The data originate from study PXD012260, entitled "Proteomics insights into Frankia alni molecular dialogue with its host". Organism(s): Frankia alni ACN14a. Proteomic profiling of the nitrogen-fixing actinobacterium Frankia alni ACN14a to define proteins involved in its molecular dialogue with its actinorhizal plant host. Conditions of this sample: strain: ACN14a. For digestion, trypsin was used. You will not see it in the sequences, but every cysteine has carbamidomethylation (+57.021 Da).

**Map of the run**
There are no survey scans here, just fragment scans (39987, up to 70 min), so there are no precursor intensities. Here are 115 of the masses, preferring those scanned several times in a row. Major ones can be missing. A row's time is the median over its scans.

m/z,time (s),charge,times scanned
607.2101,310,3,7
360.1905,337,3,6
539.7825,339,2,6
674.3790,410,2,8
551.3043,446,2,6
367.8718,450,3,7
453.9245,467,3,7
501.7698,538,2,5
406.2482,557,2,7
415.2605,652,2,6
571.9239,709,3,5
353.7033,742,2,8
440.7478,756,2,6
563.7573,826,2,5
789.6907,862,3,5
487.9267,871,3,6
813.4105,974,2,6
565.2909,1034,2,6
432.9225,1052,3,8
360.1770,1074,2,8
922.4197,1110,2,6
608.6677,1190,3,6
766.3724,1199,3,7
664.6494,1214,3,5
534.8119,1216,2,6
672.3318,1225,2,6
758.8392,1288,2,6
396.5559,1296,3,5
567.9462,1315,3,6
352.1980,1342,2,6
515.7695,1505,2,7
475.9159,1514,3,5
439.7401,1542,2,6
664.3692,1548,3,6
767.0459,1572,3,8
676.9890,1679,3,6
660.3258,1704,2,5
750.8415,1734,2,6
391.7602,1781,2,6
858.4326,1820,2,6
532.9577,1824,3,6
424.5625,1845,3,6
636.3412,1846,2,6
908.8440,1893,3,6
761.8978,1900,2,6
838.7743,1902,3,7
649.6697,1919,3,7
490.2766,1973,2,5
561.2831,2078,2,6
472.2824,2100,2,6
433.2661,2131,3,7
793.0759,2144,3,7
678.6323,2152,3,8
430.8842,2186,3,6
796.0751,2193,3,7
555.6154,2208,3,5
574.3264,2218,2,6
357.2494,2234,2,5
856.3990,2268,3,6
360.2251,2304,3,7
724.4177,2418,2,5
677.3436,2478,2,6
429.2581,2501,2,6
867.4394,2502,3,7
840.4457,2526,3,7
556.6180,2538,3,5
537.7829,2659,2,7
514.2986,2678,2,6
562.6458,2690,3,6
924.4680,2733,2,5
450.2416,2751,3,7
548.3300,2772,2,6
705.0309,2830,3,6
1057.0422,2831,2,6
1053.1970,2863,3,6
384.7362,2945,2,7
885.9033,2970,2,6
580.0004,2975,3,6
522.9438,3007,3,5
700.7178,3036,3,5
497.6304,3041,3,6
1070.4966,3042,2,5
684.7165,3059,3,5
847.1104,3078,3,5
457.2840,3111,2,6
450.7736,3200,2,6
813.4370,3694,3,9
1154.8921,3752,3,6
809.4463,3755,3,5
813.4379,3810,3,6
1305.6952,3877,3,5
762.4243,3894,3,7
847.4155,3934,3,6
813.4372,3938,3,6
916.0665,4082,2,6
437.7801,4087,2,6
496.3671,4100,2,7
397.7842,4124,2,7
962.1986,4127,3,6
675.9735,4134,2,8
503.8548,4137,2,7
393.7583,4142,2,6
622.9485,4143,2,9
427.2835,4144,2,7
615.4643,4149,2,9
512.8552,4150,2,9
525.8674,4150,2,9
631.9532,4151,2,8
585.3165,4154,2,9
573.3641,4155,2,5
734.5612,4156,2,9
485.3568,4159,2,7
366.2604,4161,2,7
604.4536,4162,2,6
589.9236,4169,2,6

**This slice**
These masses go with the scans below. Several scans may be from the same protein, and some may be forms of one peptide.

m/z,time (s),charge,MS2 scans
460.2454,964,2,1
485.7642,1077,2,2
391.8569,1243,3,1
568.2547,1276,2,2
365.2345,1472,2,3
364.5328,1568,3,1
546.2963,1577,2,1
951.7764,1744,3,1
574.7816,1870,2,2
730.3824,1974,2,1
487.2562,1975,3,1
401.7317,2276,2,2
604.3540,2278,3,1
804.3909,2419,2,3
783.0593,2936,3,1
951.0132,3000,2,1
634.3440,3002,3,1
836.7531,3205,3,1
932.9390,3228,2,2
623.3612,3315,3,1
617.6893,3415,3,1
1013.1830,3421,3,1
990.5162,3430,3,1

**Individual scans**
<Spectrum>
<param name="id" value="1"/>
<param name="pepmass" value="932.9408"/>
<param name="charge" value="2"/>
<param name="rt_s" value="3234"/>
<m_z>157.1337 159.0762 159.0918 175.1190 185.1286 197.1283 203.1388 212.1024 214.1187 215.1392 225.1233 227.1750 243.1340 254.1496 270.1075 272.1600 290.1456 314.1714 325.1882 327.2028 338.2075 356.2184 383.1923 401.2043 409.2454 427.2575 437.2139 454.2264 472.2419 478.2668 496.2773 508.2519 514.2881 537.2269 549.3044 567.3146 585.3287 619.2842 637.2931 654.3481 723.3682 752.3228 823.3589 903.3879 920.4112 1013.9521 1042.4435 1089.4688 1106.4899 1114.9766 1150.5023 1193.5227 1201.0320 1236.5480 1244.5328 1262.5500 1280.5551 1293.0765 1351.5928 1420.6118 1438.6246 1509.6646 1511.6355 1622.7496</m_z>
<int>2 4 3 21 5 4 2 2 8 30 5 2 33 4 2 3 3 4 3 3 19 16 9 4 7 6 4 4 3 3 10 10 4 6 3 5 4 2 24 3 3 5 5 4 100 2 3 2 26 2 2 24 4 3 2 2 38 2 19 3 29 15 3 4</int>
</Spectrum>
Marked peaks: 175.1190 y1 +R; 290.1456 y2 +D; 437.2139 y3 +F; 508.2519 y4 +A; 637.2931 y5 +E; 752.3228 y6 +D; 823.3589 y7 +A; 920.4112 y8 +P; 1106.4899 y9 +W; 1193.5227 y10 +S; 1280.5551 y11 +S; 1351.5928 y12 +A; 1438.6246 y13 +S; 1509.6646 y14 +A; 1622.7496 y15 +L; 243.1340 b2 +EI; 356.2184 b3 +L; 427.2575 b4 +A; 514.2881 b5 +S; 585.3287 b6 +A; 619.2842 y5-H2O; 903.3879 y8-NH3; 1089.4688 y9-NH3; 1262.5500 y11-H2O; 1420.6118 y13-H2O; 225.1233 b2-H2O; 338.2075 b3-H2O; 409.2454 b4-H2O; 496.2773 b5-H2O; 567.3146 b6-H2O; 654.3481 b7-H2O; 215.1392 a2; 157.1337 int. LA-CO; 159.0762 int. AS; 185.1286 int. LA; 227.1750 int. IL; 254.1496 int. LAS-H2O; 272.1600 int. LAS; 159.0918 imm. W
Leading candidate: EILASASSWPADEAFDR (confident, 99%)
From: Enoyl-CoA hydratase (FRAAL3799, Q0RJ70)

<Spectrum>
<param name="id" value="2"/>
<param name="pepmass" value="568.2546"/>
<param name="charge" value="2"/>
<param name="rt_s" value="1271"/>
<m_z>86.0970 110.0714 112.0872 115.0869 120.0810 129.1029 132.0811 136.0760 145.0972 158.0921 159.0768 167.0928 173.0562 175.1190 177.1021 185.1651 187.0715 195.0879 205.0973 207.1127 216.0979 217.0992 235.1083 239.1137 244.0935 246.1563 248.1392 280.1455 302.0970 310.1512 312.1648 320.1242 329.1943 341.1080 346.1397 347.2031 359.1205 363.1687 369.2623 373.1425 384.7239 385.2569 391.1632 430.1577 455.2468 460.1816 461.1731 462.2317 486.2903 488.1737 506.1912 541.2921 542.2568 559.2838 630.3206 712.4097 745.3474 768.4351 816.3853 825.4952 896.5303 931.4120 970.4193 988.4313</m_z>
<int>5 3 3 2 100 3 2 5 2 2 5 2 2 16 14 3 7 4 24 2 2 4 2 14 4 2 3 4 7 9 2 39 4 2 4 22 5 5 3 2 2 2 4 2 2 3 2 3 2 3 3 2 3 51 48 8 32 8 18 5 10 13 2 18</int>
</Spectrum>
Marked peaks: 175.1190 y1 +R; 246.1563 y2 +A; 347.2031 y3 +T; 462.2317 y4 +D; 559.2838 y5 +P; 280.1455 y5++; 630.3206 y6 +A; 745.3474 y7 +D; 816.3853 y8 +A; 931.4120 y9 +D; 988.4313 y10 +G; 205.0973 b2 +FG; 320.1242 b3 +D; 391.1632 b4 +A; 506.1912 b5 +D; 158.0921 y1-NH3; 329.1943 y3-H2O; 542.2568 y5-NH3; 970.4193 y10-H2O; 488.1737 b5-H2O; 177.1021 a2; 363.1687 a4; 159.0768 int. DA-CO; 173.0562 int. GD; 187.0715 int. DA; 244.0935 int. GDA; 302.0970 int. DAD; 359.1205 int. GDAD; 112.0872 imm. R-NH3; 120.0810 imm. F
Leading candidate: FGDADAPDTAR (confident, 99%)
From: Phosphoribosylformylglycinamidine synthase subunit PurL (purL, Q0RB35)
Further peaks fit a co-eluting peptide: THAIGQVVPGR (2+, m/z 567.82): 239.1137 b2; 310.1512 b3; 712.4097 y7; 825.4952 y8; 896.5303 y9

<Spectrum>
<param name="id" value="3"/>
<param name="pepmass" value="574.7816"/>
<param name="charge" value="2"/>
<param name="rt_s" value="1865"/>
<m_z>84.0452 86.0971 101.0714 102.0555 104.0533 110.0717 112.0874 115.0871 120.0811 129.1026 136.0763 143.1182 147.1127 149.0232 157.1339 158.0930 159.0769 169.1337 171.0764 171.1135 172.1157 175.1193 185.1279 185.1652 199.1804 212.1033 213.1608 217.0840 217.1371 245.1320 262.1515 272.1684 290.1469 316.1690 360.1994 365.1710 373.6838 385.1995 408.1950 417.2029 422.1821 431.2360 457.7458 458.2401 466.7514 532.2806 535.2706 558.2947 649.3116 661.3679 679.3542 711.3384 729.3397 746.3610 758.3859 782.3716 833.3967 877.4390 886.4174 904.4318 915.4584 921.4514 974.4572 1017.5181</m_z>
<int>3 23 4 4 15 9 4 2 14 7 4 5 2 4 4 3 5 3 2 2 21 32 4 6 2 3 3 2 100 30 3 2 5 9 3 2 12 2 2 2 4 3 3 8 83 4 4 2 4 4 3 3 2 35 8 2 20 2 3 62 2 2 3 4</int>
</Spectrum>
Marked peaks: 175.1193 y1 +R; 262.1515 y2 +S; 422.1821 y3 +C; 535.2706 y4 +L; 649.3116 y5 +N; 746.3610 y6 +P; 373.6838 y6++; 833.3967 y7 +S; 417.2029 y7++; 904.4318 y8 +A; 1017.5181 y9 +I; 245.1320 b2 +MI; 316.1690 b3 +A; 974.4572 b9; 158.0930 y1-NH3; 729.3397 y6-NH3; 365.1710 y6-NH3++; 408.1950 y7-H2O++; 886.4174 y8-H2O; 217.1371 a2; 157.1339 int. IA-CO; 159.0769 int. AS; 185.1279 int. IA; 212.1033 int. PN; 86.0971 imm. L/I; 104.0533 imm. M; 112.0874 imm. R-NH3
Leading candidate: MIASPNLCSR (confident, 99%)
From: Phosphoribosylformylglycinamidine synthase subunit PurL (purL, Q0RB35)

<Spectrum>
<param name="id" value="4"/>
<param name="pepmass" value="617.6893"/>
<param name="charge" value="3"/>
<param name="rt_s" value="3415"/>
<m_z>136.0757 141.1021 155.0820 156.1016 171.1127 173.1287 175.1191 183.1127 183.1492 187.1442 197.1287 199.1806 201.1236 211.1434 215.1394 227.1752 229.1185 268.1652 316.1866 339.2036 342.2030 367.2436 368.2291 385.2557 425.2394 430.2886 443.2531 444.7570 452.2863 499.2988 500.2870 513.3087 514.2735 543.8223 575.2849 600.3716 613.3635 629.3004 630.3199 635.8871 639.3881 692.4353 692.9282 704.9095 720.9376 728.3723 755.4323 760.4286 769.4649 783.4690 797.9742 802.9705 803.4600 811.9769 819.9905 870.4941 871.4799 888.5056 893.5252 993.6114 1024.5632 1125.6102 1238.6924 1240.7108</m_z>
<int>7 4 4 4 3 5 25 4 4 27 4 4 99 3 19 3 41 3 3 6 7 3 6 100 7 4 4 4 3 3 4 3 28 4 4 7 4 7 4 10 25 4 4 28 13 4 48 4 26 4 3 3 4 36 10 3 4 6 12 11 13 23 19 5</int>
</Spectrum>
Marked peaks: 175.1191 y1 +R; 385.2557 y3 +PL; 500.2870 y4 +D; 613.3635 y5 +L; 783.4690 y7 +AV; 993.6114 y9 +PI; 639.3881 y12++ +GAR; 704.9095 y13++ +M; 755.4323 y14++ +T; 811.9769 y15++ +L; 229.1185 b2 +DI; 342.2030 b3 +L; 443.2531 b4 +T; 1238.6924 b12; 367.2436 y3-H2O; 368.2291 y3-NH3; 802.9705 y15-H2O++; 803.4600 y15-NH3++; 425.2394 b4-H2O; 201.1236 a2; 171.1127 int. AV; 183.1492 int. PI-CO; 187.1442 int. LT-CO; 197.1287 int. LT-H2O; 199.1806 int. IL-CO; 211.1434 int. PI; 215.1394 int. LT; 227.1752 int. IL
Leading candidate: DILTMGARPIAVLDPLR (confident, 99%)
From: Phosphoribosylformylglycinamidine synthase subunit PurL (purL, Q0RB35)

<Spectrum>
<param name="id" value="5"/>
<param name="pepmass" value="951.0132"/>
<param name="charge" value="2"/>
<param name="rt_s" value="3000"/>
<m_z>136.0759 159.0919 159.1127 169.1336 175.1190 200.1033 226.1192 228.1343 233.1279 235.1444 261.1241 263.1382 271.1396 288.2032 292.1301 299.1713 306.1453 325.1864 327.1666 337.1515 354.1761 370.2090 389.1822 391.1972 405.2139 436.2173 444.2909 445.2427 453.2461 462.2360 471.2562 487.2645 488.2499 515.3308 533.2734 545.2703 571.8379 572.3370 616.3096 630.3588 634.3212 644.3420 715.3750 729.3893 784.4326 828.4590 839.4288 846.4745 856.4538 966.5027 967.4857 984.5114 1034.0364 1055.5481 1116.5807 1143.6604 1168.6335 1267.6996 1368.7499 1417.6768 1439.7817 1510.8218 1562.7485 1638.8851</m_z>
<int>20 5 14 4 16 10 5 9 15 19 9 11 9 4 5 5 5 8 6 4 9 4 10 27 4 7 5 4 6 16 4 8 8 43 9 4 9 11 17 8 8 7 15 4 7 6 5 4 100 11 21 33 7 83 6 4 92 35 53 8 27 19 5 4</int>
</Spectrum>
Marked peaks: 175.1190 y1 +R; 288.2032 y2 +L; 444.2909 y4 +GV; 515.3308 y5 +A; 630.3588 y6 +D; 856.4538 y8 +PE; 984.5114 y9 +Q; 1055.5481 y10 +A; 1168.6335 y11 +L; 1267.6996 y12 +V; 1368.7499 y13 +T; 1439.7817 y14 +A; 1510.8218 y15 +A; 1638.8851 y16 +Q; 263.1382 b2 +YV; 391.1972 b3 +Q; 462.2360 b4 +A; 533.2734 b5 +A; 634.3212 b6 +T; 846.4745 b8 +VL; 839.4288 y8-NH3; 966.5027 y9-H2O; 967.4857 y9-NH3; 616.3096 b6-H2O; 715.3750 b7-H2O; 828.4590 b8-H2O; 235.1444 a2; 200.1033 int. QA; 226.1192 int. QP; 228.1343 int. VQ; 271.1396 int. QAA; 299.1713 int. VQA; 370.2090 int. VQAA; 136.0759 imm. Y
Leading candidate: YVQAATVLAQPEDAGVLR (confident, 99%)
From: Phosphoribosylformylglycinamidine synthase subunit PurL (purL, Q0RB35)

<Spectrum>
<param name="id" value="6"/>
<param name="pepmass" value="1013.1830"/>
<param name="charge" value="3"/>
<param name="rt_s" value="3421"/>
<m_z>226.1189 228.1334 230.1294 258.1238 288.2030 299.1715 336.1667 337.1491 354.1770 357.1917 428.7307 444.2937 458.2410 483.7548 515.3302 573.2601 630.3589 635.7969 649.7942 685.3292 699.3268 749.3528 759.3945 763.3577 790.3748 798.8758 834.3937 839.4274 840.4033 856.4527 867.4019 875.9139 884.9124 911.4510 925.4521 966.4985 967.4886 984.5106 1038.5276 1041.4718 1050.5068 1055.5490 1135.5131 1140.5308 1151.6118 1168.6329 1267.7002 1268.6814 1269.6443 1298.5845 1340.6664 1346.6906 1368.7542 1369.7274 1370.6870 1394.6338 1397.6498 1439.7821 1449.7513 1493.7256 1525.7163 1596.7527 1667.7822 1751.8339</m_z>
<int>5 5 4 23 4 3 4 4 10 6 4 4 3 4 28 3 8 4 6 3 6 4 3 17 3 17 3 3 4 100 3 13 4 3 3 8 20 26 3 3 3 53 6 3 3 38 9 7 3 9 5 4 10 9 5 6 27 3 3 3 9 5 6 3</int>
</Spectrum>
Marked peaks: 288.2030 y2 +LR; 444.2937 y4 +GV; 515.3302 y5 +A; 630.3589 y6 +D; 759.3945 y7 +E; 856.4527 y8 +P; 428.7307 y8++; 984.5106 y9 +Q; 1055.5490 y10 +A; 1168.6329 y11 +L; 1267.7002 y12 +V; 1368.7542 y13 +T; 1439.7821 y14 +A; 258.1238 b2 +AW; 357.1917 b3 +V; 458.2410 b4 +T; 1135.5131 b9; 1298.5845 b10 +Y; 649.7942 b10++; 1397.6498 b11 +V; 699.3268 b11++; 1525.7163 b12 +Q; 763.3577 b12++; 1596.7527 b13 +A; 798.8758 b13++; 1667.7822 b14 +A; 834.3937 b14++; 884.9124 b15++ +T; 839.4274 y8-NH3; 966.4985 y9-H2O; 967.4886 y9-NH3; 483.7548 y9-H2O++; 1038.5276 y10-NH3; 1151.6118 y11-NH3; 875.9139 b15-H2O++; 925.4521 b16-H2O++; 230.1294 a2; 226.1189 int. QP; 228.1334 int. VQ; 299.1715 int. VQA
Leading candidate: AWVTDQYDRYVQAATVLAQPEDAGVLR selected as M+2 (confident, 99%)
From: Phosphoribosylformylglycinamidine synthase subunit PurL (purL, Q0RB35)

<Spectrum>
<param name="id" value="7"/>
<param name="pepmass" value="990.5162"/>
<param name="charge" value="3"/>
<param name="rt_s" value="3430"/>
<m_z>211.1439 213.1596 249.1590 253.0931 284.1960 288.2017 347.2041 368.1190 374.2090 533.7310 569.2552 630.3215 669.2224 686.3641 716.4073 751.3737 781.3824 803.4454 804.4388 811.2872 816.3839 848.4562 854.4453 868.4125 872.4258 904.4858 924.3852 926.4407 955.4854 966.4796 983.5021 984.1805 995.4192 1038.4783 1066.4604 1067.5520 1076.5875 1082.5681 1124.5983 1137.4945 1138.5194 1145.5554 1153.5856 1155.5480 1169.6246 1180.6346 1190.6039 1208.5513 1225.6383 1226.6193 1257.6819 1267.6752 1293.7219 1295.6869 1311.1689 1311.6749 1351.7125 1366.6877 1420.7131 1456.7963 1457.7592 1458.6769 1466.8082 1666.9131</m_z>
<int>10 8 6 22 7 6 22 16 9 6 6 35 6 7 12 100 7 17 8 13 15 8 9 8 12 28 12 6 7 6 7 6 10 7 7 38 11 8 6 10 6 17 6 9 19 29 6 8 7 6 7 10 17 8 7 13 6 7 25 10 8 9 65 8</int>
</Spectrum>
Marked peaks: 347.2041 y3 +TAR; 630.3215 y6 +APD; 816.3839 y8 +AD; 751.3737 y14++; 1466.8082 b14; 1076.5875 b20++; 1169.6246 b22++ +AD; 1311.1689 b25++ +APD; 1124.5983 y21-H2O++; 984.1805 parent-NH3+++; 284.1960 int. IAV; 686.3641 int. PLRFGD; 1311.6749 b25++ M+1
Leading candidate: DILTMGARPIAVLDPLRFGDADAPDTAR selected as M+2 (tentative, 60%) or something unlisted (tentative, 40%)
From: Phosphoribosylformylglycinamidine synthase subunit PurL (purL, Q0RB35), if the peptide is right

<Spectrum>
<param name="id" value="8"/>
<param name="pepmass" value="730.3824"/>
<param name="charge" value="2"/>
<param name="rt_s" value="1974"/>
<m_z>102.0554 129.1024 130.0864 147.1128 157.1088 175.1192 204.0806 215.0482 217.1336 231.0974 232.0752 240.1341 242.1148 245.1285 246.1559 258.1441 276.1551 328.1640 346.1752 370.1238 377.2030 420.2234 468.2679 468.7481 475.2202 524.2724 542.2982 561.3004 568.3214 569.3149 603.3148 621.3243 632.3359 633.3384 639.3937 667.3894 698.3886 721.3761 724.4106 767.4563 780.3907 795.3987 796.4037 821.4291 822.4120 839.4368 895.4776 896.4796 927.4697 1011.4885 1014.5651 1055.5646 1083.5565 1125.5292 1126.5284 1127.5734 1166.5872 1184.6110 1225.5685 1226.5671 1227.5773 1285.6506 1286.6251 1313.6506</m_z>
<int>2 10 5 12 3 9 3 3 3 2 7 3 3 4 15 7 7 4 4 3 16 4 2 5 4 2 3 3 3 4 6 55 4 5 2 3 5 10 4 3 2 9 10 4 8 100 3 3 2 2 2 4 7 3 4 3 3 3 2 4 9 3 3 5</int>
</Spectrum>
Marked peaks: 147.1128 y1 +K; 276.1551 y2 +E; 377.2030 y3 +T; 524.2724 y4 +F; 621.3243 y5 +P; 568.3214 b5; 667.3894 b6 +V; 724.4106 b7 +G; 839.4368 b8 +D; 420.2234 b8++; 468.7481 b9++ +P; 1083.5565 b10 +F; 1184.6110 b11 +T; 1313.6506 b12 +E; 129.1024 y1-H2O; 130.0864 y1-NH3; 258.1441 y2-H2O; 603.3148 y5-H2O; 1285.6506 y12-H2O; 1286.6251 y12-NH3; 821.4291 b8-H2O; 822.4120 b8-NH3; 1166.5872 b11-H2O; 639.3937 a6; 1055.5646 a10; 721.3761 parent-H2O++; 217.1336 int. PF-CO; 231.0974 int. TE; 245.1285 int. PF; 328.1640 int. PFT-H2O; 346.1752 int. PFT; 475.2202 int. PFTE; 102.0554 imm. E
Leading candidate: RPSVQVGDPFTEK (confident, 99%)
From: Phosphoribosylformylglycinamidine synthase subunit PurL (purL, Q0RB35)
Further peaks fit a co-eluting peptide: ACTDDVYATVDAR (2+, m/z 728.82): 175.1192 y1; 232.0752 b2; 246.1559 y2; 561.3004 y5; 632.3359 y6; 795.3987 y7; 1225.5685 y11

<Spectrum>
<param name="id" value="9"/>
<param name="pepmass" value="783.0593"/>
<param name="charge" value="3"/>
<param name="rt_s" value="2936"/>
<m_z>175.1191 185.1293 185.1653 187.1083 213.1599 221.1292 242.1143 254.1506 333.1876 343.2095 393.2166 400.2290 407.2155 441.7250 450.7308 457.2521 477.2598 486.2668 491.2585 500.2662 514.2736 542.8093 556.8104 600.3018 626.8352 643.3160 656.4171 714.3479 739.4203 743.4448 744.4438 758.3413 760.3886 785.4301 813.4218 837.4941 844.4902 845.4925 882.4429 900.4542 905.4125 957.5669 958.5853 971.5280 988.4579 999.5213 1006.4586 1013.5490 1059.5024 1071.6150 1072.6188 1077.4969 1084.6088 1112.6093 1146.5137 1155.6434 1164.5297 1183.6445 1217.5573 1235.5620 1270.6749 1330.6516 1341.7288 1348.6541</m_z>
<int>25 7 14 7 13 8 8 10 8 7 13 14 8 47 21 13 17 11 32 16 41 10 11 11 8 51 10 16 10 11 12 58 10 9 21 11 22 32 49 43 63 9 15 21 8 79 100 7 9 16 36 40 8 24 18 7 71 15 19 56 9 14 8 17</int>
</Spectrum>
Marked peaks: 175.1191 y1 +R; 343.2095 y3 +PA; 400.2290 y4 +G; 457.2521 y5 +G; 514.2736 y6 +G; 643.3160 y7 +E; 758.3413 y8 +D; 905.4125 y9 +F; 1006.4586 y10 +T; 1077.4969 y11 +A; 1164.5297 y12 +S; 1235.5620 y13 +A; 1348.6541 y14 +L; 714.3479 b8; 813.4218 b9 +V; 407.2155 b9++; 900.4542 b10 +S; 450.7308 b10++; 999.5213 b11 +V; 500.2662 b11++; 1112.6093 b12 +L; 556.8104 b12++; 1183.6445 b13 +A; 1270.6749 b14 +S; 988.4579 y10-H2O; 1146.5137 y12-H2O; 1217.5573 y13-H2O; 1330.6516 y14-H2O; 882.4429 b10-H2O; 441.7250 b10-H2O++; 491.2585 b11-H2O++; 626.8352 b14-H2O++; 785.4301 a9; 971.5280 a11; 1084.6088 a12; 1155.6434 a13; 185.1293 int. LA; 185.1653 int. VL-CO; 187.1083 int. VS; 213.1599 int. VL
Leading candidate: TGRDGIGGVSVLASATFDEGGGPAR (confident, 99%)
From: Phosphoribosylformylglycinamidine synthase subunit PurL (purL, Q0RB35)
Further peaks fit a co-eluting peptide: SGPSYNLTSPLISAR (2+, m/z 781.91): 242.1143 b3; 333.1876 y3; 743.4448 y7; 844.4902 y8; 957.5669 y9; 1071.6150 y10

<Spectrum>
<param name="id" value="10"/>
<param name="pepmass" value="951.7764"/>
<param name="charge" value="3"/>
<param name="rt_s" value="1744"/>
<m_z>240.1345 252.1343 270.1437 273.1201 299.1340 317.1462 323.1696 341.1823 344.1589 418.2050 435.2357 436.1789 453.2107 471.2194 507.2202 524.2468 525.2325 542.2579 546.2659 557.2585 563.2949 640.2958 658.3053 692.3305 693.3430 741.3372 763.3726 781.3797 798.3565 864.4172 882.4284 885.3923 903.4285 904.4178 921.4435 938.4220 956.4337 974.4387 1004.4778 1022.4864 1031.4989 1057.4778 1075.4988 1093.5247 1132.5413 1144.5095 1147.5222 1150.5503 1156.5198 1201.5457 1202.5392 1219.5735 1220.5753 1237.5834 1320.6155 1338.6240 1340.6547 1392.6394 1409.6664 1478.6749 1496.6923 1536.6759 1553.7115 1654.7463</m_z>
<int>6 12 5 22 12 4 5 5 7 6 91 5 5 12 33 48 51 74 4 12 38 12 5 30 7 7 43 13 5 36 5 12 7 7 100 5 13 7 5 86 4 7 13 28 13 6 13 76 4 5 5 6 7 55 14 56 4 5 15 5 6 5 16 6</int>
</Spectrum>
Marked peaks: 435.2357 y3 +PYR; 563.2949 y4 +Q; 692.3305 y5 +E; 763.3726 y6 +A; 864.4172 y7 +T; 921.4435 y8 +G; 1022.4864 y9 +T; 1093.5247 y10 +A; 1150.5503 y11 +G; 1237.5834 y12 +S; 1338.6240 y13 +T; 1409.6664 y14 +A; 1496.6923 y15 +S; 1553.7115 y16 +G; 1654.7463 y17 +T; 1156.5198 y24++; 273.1201 b3 +TGN; 471.2194 b5 +PT; 542.2579 b6 +A; 781.3797 b9 +PAA; 882.4284 b10 +T; 418.2050 y3-NH3; 546.2659 y4-NH3; 903.4285 y8-H2O; 904.4178 y8-NH3; 1004.4778 y9-H2O; 1075.4988 y10-H2O; 1132.5413 y11-H2O; 1219.5735 y12-H2O; 1320.6155 y13-H2O; 1392.6394 y14-NH3; 1478.6749 y15-H2O; 1536.6759 y16-NH3; 1147.5222 y24-H2O++; 453.2107 b5-H2O; 524.2468 b6-H2O; 525.2325 b6-NH3; 240.1345 int. APA; 252.1343 int. PTA-H2O; 270.1437 int. PTA; 317.1462 int. TGSA; 341.1823 int. TAPA; 557.2585 int. PAATSE; 1220.5753 y12-H2O M+1
Leading candidate: TGNPTAPAATSETTGSATSGATGTAEQPYR (confident, 99%)
From: Phosphoribosylformylglycinamidine synthase subunit PurL (purL, Q0RB35)

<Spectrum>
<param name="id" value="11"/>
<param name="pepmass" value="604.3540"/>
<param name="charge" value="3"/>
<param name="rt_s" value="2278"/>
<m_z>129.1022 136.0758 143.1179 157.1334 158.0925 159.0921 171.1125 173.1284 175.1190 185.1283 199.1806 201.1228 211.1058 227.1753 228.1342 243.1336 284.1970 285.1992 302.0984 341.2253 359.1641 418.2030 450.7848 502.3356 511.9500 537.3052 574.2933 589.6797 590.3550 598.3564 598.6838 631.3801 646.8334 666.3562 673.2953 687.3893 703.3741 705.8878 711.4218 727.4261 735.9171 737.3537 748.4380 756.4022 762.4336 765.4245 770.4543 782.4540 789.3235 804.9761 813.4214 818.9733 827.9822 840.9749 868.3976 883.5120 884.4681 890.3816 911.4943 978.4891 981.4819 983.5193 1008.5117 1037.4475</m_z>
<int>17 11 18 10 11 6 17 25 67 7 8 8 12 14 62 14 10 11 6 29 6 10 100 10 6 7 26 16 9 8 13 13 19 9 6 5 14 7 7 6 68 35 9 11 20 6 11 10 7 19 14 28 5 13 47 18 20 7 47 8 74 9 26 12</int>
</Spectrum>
Marked peaks: 175.1190 y1 +R; 502.3356 y4 +TLL; 631.3801 y5 +E; 450.7848 y7++ +LR; 687.3893 y12++; 735.9171 y13++ +P; 185.1283 b2 +LA; 341.2253 b3 +R; 711.4218 b7; 782.4540 b8 +A; 911.4943 b9 +E; 705.8878 b13++; 762.4336 b14++ +L; 818.9733 b15++ +L; 158.0925 y1-NH3; 770.4543 y6-NH3; 840.9749 y15-NH3++; 765.4245 b8-NH3; 157.1334 a2; 598.3564 parent-H2O+++; 598.6838 parent-NH3+++; 199.1806 int. LL-CO; 227.1753 int. LL; 243.1336 int. EL
Leading candidate: LARPTTAAELRETLLR (confident, 99%)
From: Phosphoribosylformylglycinamidine synthase subunit PurL (purL, Q0RB35)

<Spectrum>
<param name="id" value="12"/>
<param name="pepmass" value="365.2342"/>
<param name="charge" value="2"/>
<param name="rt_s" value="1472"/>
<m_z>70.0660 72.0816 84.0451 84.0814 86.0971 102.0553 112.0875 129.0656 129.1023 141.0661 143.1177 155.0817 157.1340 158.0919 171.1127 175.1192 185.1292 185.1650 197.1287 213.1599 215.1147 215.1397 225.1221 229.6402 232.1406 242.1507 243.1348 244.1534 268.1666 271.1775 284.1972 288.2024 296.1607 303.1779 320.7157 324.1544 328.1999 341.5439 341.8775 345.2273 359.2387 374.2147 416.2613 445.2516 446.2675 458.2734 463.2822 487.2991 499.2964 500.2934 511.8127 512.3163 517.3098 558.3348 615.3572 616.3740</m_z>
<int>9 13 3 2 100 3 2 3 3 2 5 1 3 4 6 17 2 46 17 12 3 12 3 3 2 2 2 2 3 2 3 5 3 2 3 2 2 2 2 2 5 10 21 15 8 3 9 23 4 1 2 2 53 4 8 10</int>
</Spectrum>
Marked peaks: 175.1192 y1 +R; 232.1406 y2 +G; 345.2273 y3 +L; 517.3098 y5 +AT; 616.3740 y6 +V; 213.1599 b2 +IV; 284.1972 b3 +A; 158.0919 y1-NH3; 215.1147 y2-NH3; 328.1999 y3-NH3; 499.2964 y5-H2O; 185.1650 a2; 143.1177 int. VA-CO; 171.1127 int. VA; 197.1287 int. TL-H2O; 215.1397 int. TL; 72.0816 imm. V; 86.0971 imm. L/I; 112.0875 imm. R-NH3
Leading candidate: IVATLGR (confident, 98%)
From: Phosphoribosylformylglycinamidine synthase subunit PurL (purL, Q0RB35)

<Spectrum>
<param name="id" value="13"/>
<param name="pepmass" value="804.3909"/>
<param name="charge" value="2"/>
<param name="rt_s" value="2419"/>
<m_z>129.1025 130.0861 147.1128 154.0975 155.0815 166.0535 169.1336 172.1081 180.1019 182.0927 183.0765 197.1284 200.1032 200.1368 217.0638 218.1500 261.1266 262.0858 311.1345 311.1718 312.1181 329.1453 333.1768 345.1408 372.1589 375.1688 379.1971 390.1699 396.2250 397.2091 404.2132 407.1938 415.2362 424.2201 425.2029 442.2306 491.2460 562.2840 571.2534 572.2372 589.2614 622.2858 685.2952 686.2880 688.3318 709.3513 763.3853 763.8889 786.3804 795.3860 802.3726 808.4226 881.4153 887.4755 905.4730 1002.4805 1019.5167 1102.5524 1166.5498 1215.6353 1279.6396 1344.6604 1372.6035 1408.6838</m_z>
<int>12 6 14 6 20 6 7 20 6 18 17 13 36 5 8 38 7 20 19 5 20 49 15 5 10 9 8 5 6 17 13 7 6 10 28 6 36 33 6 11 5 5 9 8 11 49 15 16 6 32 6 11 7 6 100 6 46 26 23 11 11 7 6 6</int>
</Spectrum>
Marked peaks: 147.1128 y1 +K; 218.1500 y2 +A; 333.1768 y3 +D; 404.2132 y4 +A; 491.2460 y5 +S; 562.2840 y6 +A; 709.3513 y7 +F; 808.4226 y8 +V; 905.4730 y9 +P; 1019.5167 y10 +N; 1166.5498 y11 +M[+15.9949]; 1279.6396 y12 +I; 1408.6838 y13 +E; 200.1032 b2 +QA; 329.1453 b3 +E; 442.2306 b4 +I; 589.2614 b5 +M[+15.9949]; 129.1025 y1-H2O; 130.0861 y1-NH3; 1002.4805 y10-NH3; 1102.5524 y11-CH4SO; 1215.6353 y12-CH4SO; 182.0927 b2-H2O; 183.0765 b2-NH3; 311.1345 b3-H2O; 312.1181 b3-NH3; 424.2201 b4-H2O; 425.2029 b4-NH3; 571.2534 b5-H2O; 572.2372 b5-NH3; 685.2952 b6-H2O; 686.2880 b6-NH3; 881.4153 b8-H2O; 172.1081 a2; 795.3860 parent-H2O++; 169.1336 int. PV-CO; 197.1284 int. PV; 261.1266 int. IM[+15.9949]; 262.0858 int. M[+15.9949]N; 311.1718 int. NPV; 345.1408 int. ASAD; 372.1589 int. EIM[+15.9949]-H2O; 375.1688 int. IM[+15.9949]N; 390.1699 int. EIM[+15.9949]; 415.2362 int. PVFA
Leading candidate: QAEIM[+15.9949]NPVFASADAK (confident, 99%)
From: Enoyl-CoA hydratase (FRAAL3799, Q0RJ70)

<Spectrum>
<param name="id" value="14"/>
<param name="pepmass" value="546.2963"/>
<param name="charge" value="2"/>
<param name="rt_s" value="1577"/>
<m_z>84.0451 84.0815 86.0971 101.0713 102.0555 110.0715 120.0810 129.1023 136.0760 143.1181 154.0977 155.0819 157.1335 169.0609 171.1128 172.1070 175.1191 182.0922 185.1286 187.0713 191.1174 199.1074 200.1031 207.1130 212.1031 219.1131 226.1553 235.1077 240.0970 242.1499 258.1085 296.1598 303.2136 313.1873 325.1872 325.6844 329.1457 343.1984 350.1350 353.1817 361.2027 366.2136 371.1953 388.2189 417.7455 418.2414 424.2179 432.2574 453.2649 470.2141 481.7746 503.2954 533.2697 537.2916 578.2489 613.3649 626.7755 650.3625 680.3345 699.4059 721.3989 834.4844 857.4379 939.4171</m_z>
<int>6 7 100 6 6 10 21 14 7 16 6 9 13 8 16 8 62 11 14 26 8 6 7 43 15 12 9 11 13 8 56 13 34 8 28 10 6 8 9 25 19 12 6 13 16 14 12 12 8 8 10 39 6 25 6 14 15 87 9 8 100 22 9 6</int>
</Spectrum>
Marked peaks: 175.1191 y1 +R; 303.2136 y2 +K; 432.2574 y3 +E; 503.2954 y4 +A; 650.3625 y5 +F; 325.6844 y5++; 721.3989 y6 +A; 361.2027 y6++; 834.4844 y7 +L; 417.7455 y7++; 453.2649 y8++ +A; 481.7746 y9++ +G; 187.0713 b2 +EG; 258.1085 b3 +A; 371.1953 b4 +L; 169.0609 b2-H2O; 240.0970 b3-H2O; 353.1817 b4-H2O; 424.2179 b5-H2O; 102.0555 a1; 343.1984 a4; 537.2916 parent-H2O++; 157.1335 int. AL-CO; 185.1286 int. AL; 191.1174 int. AF-CO; 219.1131 int. AF; 242.1499 int. GAL; 313.1873 int. GALA; 84.0451 imm. E-H2O; 84.0815 imm. K-NH3; 86.0971 imm. L/I; 120.0810 imm. F
Leading candidate: EGALAFAEKR (confident, 99%)
From: Enoyl-CoA hydratase (FRAAL3799, Q0RJ70)

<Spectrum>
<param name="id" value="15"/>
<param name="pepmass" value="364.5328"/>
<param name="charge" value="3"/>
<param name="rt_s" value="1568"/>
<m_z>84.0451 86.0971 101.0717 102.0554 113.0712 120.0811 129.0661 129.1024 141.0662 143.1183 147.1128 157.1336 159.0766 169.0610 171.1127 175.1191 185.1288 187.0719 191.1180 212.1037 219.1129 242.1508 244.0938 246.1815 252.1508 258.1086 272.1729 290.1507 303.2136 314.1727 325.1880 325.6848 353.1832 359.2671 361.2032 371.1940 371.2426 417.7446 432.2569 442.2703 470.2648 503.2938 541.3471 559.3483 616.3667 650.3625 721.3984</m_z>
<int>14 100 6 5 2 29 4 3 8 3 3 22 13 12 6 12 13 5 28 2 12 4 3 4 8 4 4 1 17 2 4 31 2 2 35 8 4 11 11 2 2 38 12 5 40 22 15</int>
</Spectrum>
Same neutral mass as scan 14, at another charge and at about the same time. Recurring here: that scan's y2, y3, y4, y5, y5++, y6, y6++ and y7++.
Marked peaks: 175.1191 y1 +R; 303.2136 y2 +K; 432.2569 y3 +E; 503.2938 y4 +A; 252.1508 y4++; 650.3625 y5 +F; 325.6848 y5++; 721.3984 y6 +A; 361.2032 y6++; 417.7446 y7++ +L; 187.0719 b2 +EG; 258.1086 b3 +A; 371.1940 b4 +L; 169.0610 b2-H2O; 353.1832 b4-H2O; 102.0554 a1; 159.0766 a2; 101.0717 int. GA-CO; 129.0661 int. GA; 157.1336 int. AL-CO; 185.1288 int. AL; 191.1180 int. AF-CO; 219.1129 int. AF; 290.1507 int. AFA; 84.0451 imm. E-H2O; 86.0971 imm. L/I; 120.0811 imm. F
Leading candidate: EGALAFAEKR (confident, 99%)
From: Enoyl-CoA hydratase (FRAAL3799, Q0RJ70)
Further peaks fit a co-eluting peptide: IGAELVK (2+, m/z 365.23): 147.1128 y1; 171.1127 b2; 242.1508 b3; 246.1815 y2; 359.2671 y3; 559.3483 y5; 616.3667 y6

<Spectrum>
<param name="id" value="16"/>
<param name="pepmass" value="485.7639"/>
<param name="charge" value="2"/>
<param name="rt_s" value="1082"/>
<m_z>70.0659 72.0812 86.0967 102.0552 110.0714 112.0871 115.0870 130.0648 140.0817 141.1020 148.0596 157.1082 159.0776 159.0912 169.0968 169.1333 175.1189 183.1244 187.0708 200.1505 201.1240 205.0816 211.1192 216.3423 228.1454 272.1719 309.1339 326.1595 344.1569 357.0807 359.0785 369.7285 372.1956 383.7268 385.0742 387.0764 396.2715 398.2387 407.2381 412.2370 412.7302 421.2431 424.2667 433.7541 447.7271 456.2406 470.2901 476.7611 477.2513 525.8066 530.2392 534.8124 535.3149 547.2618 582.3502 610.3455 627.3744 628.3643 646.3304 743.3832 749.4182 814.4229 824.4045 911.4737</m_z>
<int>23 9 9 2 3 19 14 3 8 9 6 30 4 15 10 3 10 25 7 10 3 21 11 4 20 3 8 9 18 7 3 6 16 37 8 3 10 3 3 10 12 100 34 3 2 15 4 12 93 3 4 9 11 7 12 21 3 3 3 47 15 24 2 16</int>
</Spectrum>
Marked peaks: 148.0596 y1 +E; 205.0816 y2 +G; 547.2618 y4 +WR; 646.3304 y5 +V; 743.3832 y6 +P; 372.1956 y6++; 814.4229 y7 +A; 228.1454 b2 +RA; 424.2667 b4 +PV; 610.3455 b5 +W; 383.7268 b6++ +R; 412.2370 b7++ +G; 187.0708 y2-H2O; 344.1569 y3-NH3; 530.2392 y4-NH3; 211.1192 b2-NH3; 407.2381 b4-NH3; 749.4182 b6-NH3; 200.1505 a2; 396.2715 a4; 582.3502 a5; 476.7611 parent-H2O++; 477.2513 parent-NH3++; 141.1020 int. AP-CO; 169.0968 int. AP; 70.0659 imm. P; 72.0812 imm. V; 102.0552 imm. E; 112.0871 imm. R-NH3; 159.0912 imm. W
Leading candidate: RAPVWRGE (confident, 99%)
From: Enoyl-CoA hydratase (FRAAL3799, Q0RJ70)

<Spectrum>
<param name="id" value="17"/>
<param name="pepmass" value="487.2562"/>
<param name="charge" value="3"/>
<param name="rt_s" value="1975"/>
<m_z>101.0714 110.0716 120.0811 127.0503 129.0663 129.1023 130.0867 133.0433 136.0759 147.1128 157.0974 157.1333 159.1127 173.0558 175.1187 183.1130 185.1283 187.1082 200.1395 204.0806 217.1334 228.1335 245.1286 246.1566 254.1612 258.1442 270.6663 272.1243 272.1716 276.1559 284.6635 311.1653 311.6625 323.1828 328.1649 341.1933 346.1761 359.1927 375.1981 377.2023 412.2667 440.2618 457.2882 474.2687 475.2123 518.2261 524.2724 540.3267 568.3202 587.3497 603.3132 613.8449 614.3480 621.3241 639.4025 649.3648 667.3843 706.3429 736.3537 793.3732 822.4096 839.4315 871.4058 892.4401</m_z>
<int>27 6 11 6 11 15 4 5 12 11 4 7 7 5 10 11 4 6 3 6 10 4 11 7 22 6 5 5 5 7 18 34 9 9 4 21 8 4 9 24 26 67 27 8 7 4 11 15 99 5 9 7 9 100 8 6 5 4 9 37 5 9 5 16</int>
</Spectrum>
Same neutral mass as scan 8, in a different charge state and at about the same time. Recurring here: scan 8's b5, b6, b8, y1, y2, y3, y4 and y5.
Marked peaks: 147.1128 y1 +K; 276.1559 y2 +E; 377.2023 y3 +T; 524.2724 y4 +F; 621.3241 y5 +P; 311.1653 y5++; 736.3537 y6 +D; 793.3732 y7 +G; 892.4401 y8 +V; 254.1612 b2 +RP; 341.1933 b3 +S; 440.2618 b4 +V; 568.3202 b5 +Q; 284.6635 b5++; 667.3843 b6 +V; 839.4315 b8 +GD; 129.1023 y1-H2O; 130.0867 y1-NH3; 258.1442 y2-H2O; 359.1927 y3-H2O; 603.3132 y5-H2O; 323.1828 b3-H2O; 822.4096 b8-NH3; 412.2667 a4; 540.3267 a5; 157.0974 int. VG; 159.1127 int. SV-CO; 173.0558 int. GD; 187.1082 int. SV; 200.1395 int. VQ-CO; 217.1334 int. PF-CO; 228.1335 int. VQ; 245.1286 int. PF; 272.1243 int. VGD; 328.1649 int. PFT-H2O; 346.1761 int. PFT; 101.0714 imm. Q; 120.0811 imm. F
Leading candidate: RPSVQVGDPFTEK (confident, 99%)
From: Phosphoribosylformylglycinamidine synthase subunit PurL (purL, Q0RB35)

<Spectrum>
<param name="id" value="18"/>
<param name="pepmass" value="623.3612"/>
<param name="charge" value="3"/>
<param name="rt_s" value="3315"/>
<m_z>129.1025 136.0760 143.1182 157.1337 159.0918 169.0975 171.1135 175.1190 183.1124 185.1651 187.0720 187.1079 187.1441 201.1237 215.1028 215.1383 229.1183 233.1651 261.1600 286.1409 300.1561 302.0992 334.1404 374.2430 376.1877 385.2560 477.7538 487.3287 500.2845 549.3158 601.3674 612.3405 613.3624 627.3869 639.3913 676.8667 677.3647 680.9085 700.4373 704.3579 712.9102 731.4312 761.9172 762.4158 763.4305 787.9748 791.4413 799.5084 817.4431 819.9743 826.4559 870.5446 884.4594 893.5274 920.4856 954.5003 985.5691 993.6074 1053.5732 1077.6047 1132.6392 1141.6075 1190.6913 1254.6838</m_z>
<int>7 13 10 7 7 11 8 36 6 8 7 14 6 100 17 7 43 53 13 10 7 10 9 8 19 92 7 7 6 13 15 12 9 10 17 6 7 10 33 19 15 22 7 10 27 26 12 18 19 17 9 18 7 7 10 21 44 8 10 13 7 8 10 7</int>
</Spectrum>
Marked peaks: 175.1190 y1 +R; 385.2560 y3 +PL; 500.2845 y4 +D; 613.3624 y5 +L; 993.6074 y9; 639.3913 y12++ +GAR; 712.9102 y13++ +M[+15.9949]; 763.4305 y14++ +T; 819.9743 y15++ +L; 229.1183 b2 +DI; 1254.6838 b12; 680.9085 y13-CH4SO++; 731.4312 y14-CH4SO++; 787.9748 y15-CH4SO++; 1190.6913 b12-CH4SO; 201.1237 a2
Leading candidate: DILTM[+15.9949]GARPIAVLDPLR selected as M+1 (fairly confident, 90%)
From: Phosphoribosylformylglycinamidine synthase subunit PurL (purL, Q0RB35)

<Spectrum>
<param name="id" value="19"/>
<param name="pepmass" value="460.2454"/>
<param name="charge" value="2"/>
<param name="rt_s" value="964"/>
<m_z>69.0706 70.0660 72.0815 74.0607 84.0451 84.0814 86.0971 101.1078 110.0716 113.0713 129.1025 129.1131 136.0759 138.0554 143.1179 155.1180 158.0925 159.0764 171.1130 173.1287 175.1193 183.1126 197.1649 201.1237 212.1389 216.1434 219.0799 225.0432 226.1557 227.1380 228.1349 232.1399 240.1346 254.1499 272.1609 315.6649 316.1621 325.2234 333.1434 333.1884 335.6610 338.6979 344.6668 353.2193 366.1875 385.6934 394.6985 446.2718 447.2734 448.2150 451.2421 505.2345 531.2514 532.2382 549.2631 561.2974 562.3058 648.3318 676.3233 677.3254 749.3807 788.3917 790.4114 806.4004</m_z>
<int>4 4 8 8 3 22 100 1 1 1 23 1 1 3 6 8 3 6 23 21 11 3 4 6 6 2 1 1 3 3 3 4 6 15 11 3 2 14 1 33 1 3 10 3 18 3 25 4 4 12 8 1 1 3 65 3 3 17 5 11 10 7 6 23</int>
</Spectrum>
Marked peaks: 175.1193 y1 +R; 232.1399 y2 +G; 333.1884 y3 +T; 448.2150 y4 +D; 549.2631 y5 +T; 648.3318 y6 +V; 749.3807 y7 +T; 806.4004 y8 +G; 171.1130 b2 +IG; 272.1609 b3 +T; 158.0925 y1-NH3; 316.1621 y3-NH3; 531.2514 y5-H2O; 532.2382 y5-NH3; 315.6649 y6-H2O++; 366.1875 y7-H2O++; 788.3917 y8-H2O; 394.6985 y8-H2O++; 254.1499 b3-H2O; 353.2193 b4-H2O; 143.1179 a2; 451.2421 parent-H2O++; 159.0764 int. GT; 173.1287 int. TV-CO; 183.1126 int. TV-H2O; 201.1237 int. TV; 72.0815 imm. V; 74.0607 imm. T; 86.0971 imm. L/I; 129.1131 imm. R
Leading candidate: IGTVTDTGR (confident, 99%)
From: Phosphoribosylformylglycinamidine synthase subunit PurL (purL, Q0RB35)

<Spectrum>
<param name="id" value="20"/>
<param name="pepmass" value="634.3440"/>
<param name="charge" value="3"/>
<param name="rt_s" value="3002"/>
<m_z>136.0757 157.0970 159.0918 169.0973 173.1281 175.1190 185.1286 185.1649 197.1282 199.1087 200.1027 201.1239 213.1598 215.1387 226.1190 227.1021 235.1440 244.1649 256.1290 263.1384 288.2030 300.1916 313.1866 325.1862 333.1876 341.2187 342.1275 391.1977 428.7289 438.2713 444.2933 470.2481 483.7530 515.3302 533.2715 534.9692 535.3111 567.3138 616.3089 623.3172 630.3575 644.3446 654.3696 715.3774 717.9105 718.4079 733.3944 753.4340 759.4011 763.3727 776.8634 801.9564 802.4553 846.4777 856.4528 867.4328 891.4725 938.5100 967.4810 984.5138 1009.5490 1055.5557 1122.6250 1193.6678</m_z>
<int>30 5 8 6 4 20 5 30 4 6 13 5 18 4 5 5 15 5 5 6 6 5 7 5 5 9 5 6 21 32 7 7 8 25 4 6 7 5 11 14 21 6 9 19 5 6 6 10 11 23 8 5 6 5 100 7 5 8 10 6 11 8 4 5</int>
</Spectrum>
The same neutral mass as scan 5, in a different charge state and at about the same time. The peaks in common include that scan's y1, y2, y4, y5, y6, y8, y9 and y10.
Marked peaks: 175.1190 y1 +R; 288.2030 y2 +L; 444.2933 y4 +GV; 515.3302 y5 +A; 630.3575 y6 +D; 759.4011 y7 +E; 856.4528 y8 +P; 428.7289 y8++; 984.5138 y9 +Q; 1055.5557 y10 +A; 263.1384 b2 +YV; 391.1977 b3 +Q; 533.2715 b5 +AA; 733.3944 b7 +TV; 846.4777 b8 +L; 967.4810 y9-NH3; 483.7530 y9-H2O++; 616.3089 b6-H2O; 715.3774 b7-H2O; 235.1440 a2; 157.0970 int. GV; 173.1281 int. TV-CO; 185.1286 int. LA; 185.1649 int. VL-CO; 199.1087 int. PE-CO; 200.1027 int. QA; 201.1239 int. TV; 213.1598 int. VL; 226.1190 int. QP; 227.1021 int. PE; 313.1866 int. LAQ; 341.2187 int. AGVL; 342.1275 int. PED; 136.0757 imm. Y
Leading candidate: YVQAATVLAQPEDAGVLR (confident, 99%)
From: Phosphoribosylformylglycinamidine synthase subunit PurL (purL, Q0RB35)

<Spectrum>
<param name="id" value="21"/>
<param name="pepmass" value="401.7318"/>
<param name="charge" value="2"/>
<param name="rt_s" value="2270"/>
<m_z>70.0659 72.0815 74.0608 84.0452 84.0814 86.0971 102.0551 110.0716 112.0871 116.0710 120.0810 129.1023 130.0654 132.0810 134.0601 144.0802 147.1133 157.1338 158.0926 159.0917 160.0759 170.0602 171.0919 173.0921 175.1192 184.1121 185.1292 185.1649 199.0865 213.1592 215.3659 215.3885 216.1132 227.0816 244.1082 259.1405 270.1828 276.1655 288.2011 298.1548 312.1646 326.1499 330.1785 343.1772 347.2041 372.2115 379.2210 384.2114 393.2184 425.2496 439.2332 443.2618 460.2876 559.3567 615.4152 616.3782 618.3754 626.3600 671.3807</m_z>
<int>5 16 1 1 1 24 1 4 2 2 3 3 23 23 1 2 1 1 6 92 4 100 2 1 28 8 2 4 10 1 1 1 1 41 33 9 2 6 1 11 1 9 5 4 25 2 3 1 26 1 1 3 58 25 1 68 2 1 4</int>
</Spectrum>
Marked peaks: 175.1192 y1 +R; 276.1655 y2 +T; 347.2041 y3 +A; 460.2876 y4 +L; 559.3567 y5 +V; 616.3782 y6 +G; 244.1082 b2 +WG; 343.1772 b3 +V; 158.0926 y1-NH3; 259.1405 y2-NH3; 330.1785 y3-NH3; 443.2618 y4-NH3; 216.1132 a2; 393.2184 parent-NH3++; 157.1338 int. LA-CO; 173.0921 int. AT; 185.1292 int. LA; 185.1649 int. VL-CO; 213.1592 int. VL; 270.1828 int. GVL; 72.0815 imm. V; 74.0608 imm. T; 86.0971 imm. L/I; 112.0871 imm. R-NH3; 159.0917 imm. W
Leading candidate: WGVLATR (confident, 99%)
From: Phosphoribosylformylglycinamidine synthase subunit PurL (purL, Q0RB35)

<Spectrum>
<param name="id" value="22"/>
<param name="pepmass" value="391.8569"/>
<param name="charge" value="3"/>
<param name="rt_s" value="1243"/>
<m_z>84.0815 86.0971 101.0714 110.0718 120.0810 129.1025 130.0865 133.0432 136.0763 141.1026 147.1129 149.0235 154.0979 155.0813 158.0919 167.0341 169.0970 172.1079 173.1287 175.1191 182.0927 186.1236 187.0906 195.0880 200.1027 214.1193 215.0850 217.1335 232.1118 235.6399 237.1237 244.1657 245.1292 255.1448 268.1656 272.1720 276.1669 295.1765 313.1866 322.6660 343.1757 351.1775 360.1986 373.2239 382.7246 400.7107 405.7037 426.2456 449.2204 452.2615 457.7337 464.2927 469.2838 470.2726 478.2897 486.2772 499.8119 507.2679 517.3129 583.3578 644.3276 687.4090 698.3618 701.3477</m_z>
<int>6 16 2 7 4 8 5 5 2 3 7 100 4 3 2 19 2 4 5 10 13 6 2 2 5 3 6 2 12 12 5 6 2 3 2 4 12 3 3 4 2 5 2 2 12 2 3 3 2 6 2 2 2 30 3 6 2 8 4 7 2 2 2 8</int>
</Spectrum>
Marked peaks: 175.1191 y1 +R; 360.1986 y3 +NA; 507.2679 y4 +F; 644.3276 y5 +H; 322.6660 y5++; 701.3477 y6 +G; 351.1775 y6++; 400.7107 y7++ +V; 457.7337 y8++ +N; 158.0919 y1-NH3; 343.1757 y3-NH3; 449.2204 y8-NH3++; 133.0432 a1; 232.1118 a2; 110.0718 imm. H; 120.0810 imm. F
Leading candidate: CVNVGHFNAR (confident, 99%)
From: Phosphoesterase (FRAAL5097, Q0RFK6)

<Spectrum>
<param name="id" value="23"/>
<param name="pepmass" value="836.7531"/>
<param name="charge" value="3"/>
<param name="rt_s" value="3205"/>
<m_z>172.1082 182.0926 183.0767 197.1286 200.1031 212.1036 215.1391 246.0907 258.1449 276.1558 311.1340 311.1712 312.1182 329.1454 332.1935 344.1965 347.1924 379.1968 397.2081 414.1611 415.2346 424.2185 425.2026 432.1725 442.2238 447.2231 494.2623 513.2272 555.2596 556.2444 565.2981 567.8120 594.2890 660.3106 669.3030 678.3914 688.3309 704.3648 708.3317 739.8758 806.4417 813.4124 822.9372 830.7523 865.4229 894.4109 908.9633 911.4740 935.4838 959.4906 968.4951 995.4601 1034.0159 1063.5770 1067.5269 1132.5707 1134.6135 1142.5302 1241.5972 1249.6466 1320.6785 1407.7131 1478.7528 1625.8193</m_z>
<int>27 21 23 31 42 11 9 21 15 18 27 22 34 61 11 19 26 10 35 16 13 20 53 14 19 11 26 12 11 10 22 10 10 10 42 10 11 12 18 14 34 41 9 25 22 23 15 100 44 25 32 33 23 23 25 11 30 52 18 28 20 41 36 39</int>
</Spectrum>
Marked peaks: 276.1558 y2 +EK; 347.1924 y3 +A; 494.2623 y4 +F; 565.2981 y5 +A; 806.4417 y8 +GAL; 935.4838 y9 +E; 1063.5770 y10 +K; 1134.6135 y11 +A; 567.8120 y11++; 1249.6466 y12 +D; 1320.6785 y13 +A; 1407.7131 y14 +S; 704.3648 y14++; 1478.7528 y15 +A; 739.8758 y15++; 1625.8193 y16 +F; 813.4124 y16++; 911.4740 y18++ +PV; 968.4951 y19++ +N; 1034.0159 y20++ +M; 200.1031 b2 +QA; 329.1454 b3 +E; 258.1449 y2-H2O; 959.4906 y19-H2O++; 182.0926 b2-H2O; 183.0767 b2-NH3; 311.1340 b3-H2O; 312.1182 b3-NH3; 424.2185 b4-H2O; 425.2026 b4-NH3; 555.2596 b5-H2O; 556.2444 b5-NH3; 669.3030 b6-H2O; 865.4229 b8-H2O; 1241.5972 b12-H2O; 172.1082 a2; 830.7523 parent-H2O+++; 197.1286 int. PV; 212.1036 int. NP; 246.0907 int. MN; 311.1712 int. NPV; 344.1965 int. PVF; 415.2346 int. PVFA
Leading candidate: QAEIMNPVFASADAKEGALAFAEK (confident, 99%)
From: Enoyl-CoA hydratase (FRAAL3799, Q0RJ70)

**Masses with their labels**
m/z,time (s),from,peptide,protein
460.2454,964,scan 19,IGTVTDTGR,purL
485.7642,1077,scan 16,RAPVWRGE,Enoyl-CoA hydratase (Q0RJ70)
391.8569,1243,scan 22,CVNVGHFNAR,Phosphoesterase (Q0RFK6)
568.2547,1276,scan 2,FGDADAPDTAR,purL
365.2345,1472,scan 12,IVATLGR,purL
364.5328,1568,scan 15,EGALAFAEKR,Enoyl-CoA hydratase (Q0RJ70)
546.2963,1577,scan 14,EGALAFAEKR,Enoyl-CoA hydratase (Q0RJ70)
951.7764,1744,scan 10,TGNPTAPAATSETTGSATSGATGTAEQPYR,purL
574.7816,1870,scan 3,MIASPNLCSR,purL
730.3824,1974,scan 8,RPSVQVGDPFTEK,purL
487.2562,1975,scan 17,RPSVQVGDPFTEK,purL
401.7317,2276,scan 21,WGVLATR,purL
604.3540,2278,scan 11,LARPTTAAELRETLLR,purL
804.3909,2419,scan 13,QAEIM[+15.9949]NPVFASADAK,Enoyl-CoA hydratase (Q0RJ70)
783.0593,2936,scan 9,TGRDGIGGVSVLASATFDEGGGPAR,purL
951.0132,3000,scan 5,YVQAATVLAQPEDAGVLR,purL
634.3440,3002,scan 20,YVQAATVLAQPEDAGVLR,purL
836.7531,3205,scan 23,QAEIMNPVFASADAKEGALAFAEK,Enoyl-CoA hydratase (Q0RJ70)
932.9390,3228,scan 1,EILASASSWPADEAFDR,Enoyl-CoA hydratase (Q0RJ70)
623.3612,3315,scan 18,DILTM[+15.9949]GARPIAVLDPLR selected as M+1,purL
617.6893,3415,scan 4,DILTMGARPIAVLDPLR,purL
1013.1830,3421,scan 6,AWVTDQYDRYVQAATVLAQPEDAGVLR selected as M+2,purL
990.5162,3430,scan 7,DILTMGARPIAVLDPLRFGDADAPDTAR selected as M+2 (uncertain),"purL, if the peptide is right"

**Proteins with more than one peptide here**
- Scans 1, 13, 14, 15, 16 and 23: 5 peptides of Enoyl-CoA hydratase (FRAAL3799, Q0RJ70). These scans cover residues 206-254 of its 254 residues.
- Scans 2, 3, 4, 5, 6, 8, 9, 10, 11, 12, 17, 18, 19, 20 and 21: 12 peptides of Phosphoribosylformylglycinamidine synthase subunit PurL (purL, Q0RB35). These scans cover residues 27-56, 68-74, 161-188, 257-294, 387-402 and 450-502 of its 795 residues. Scan 7 may belong here too.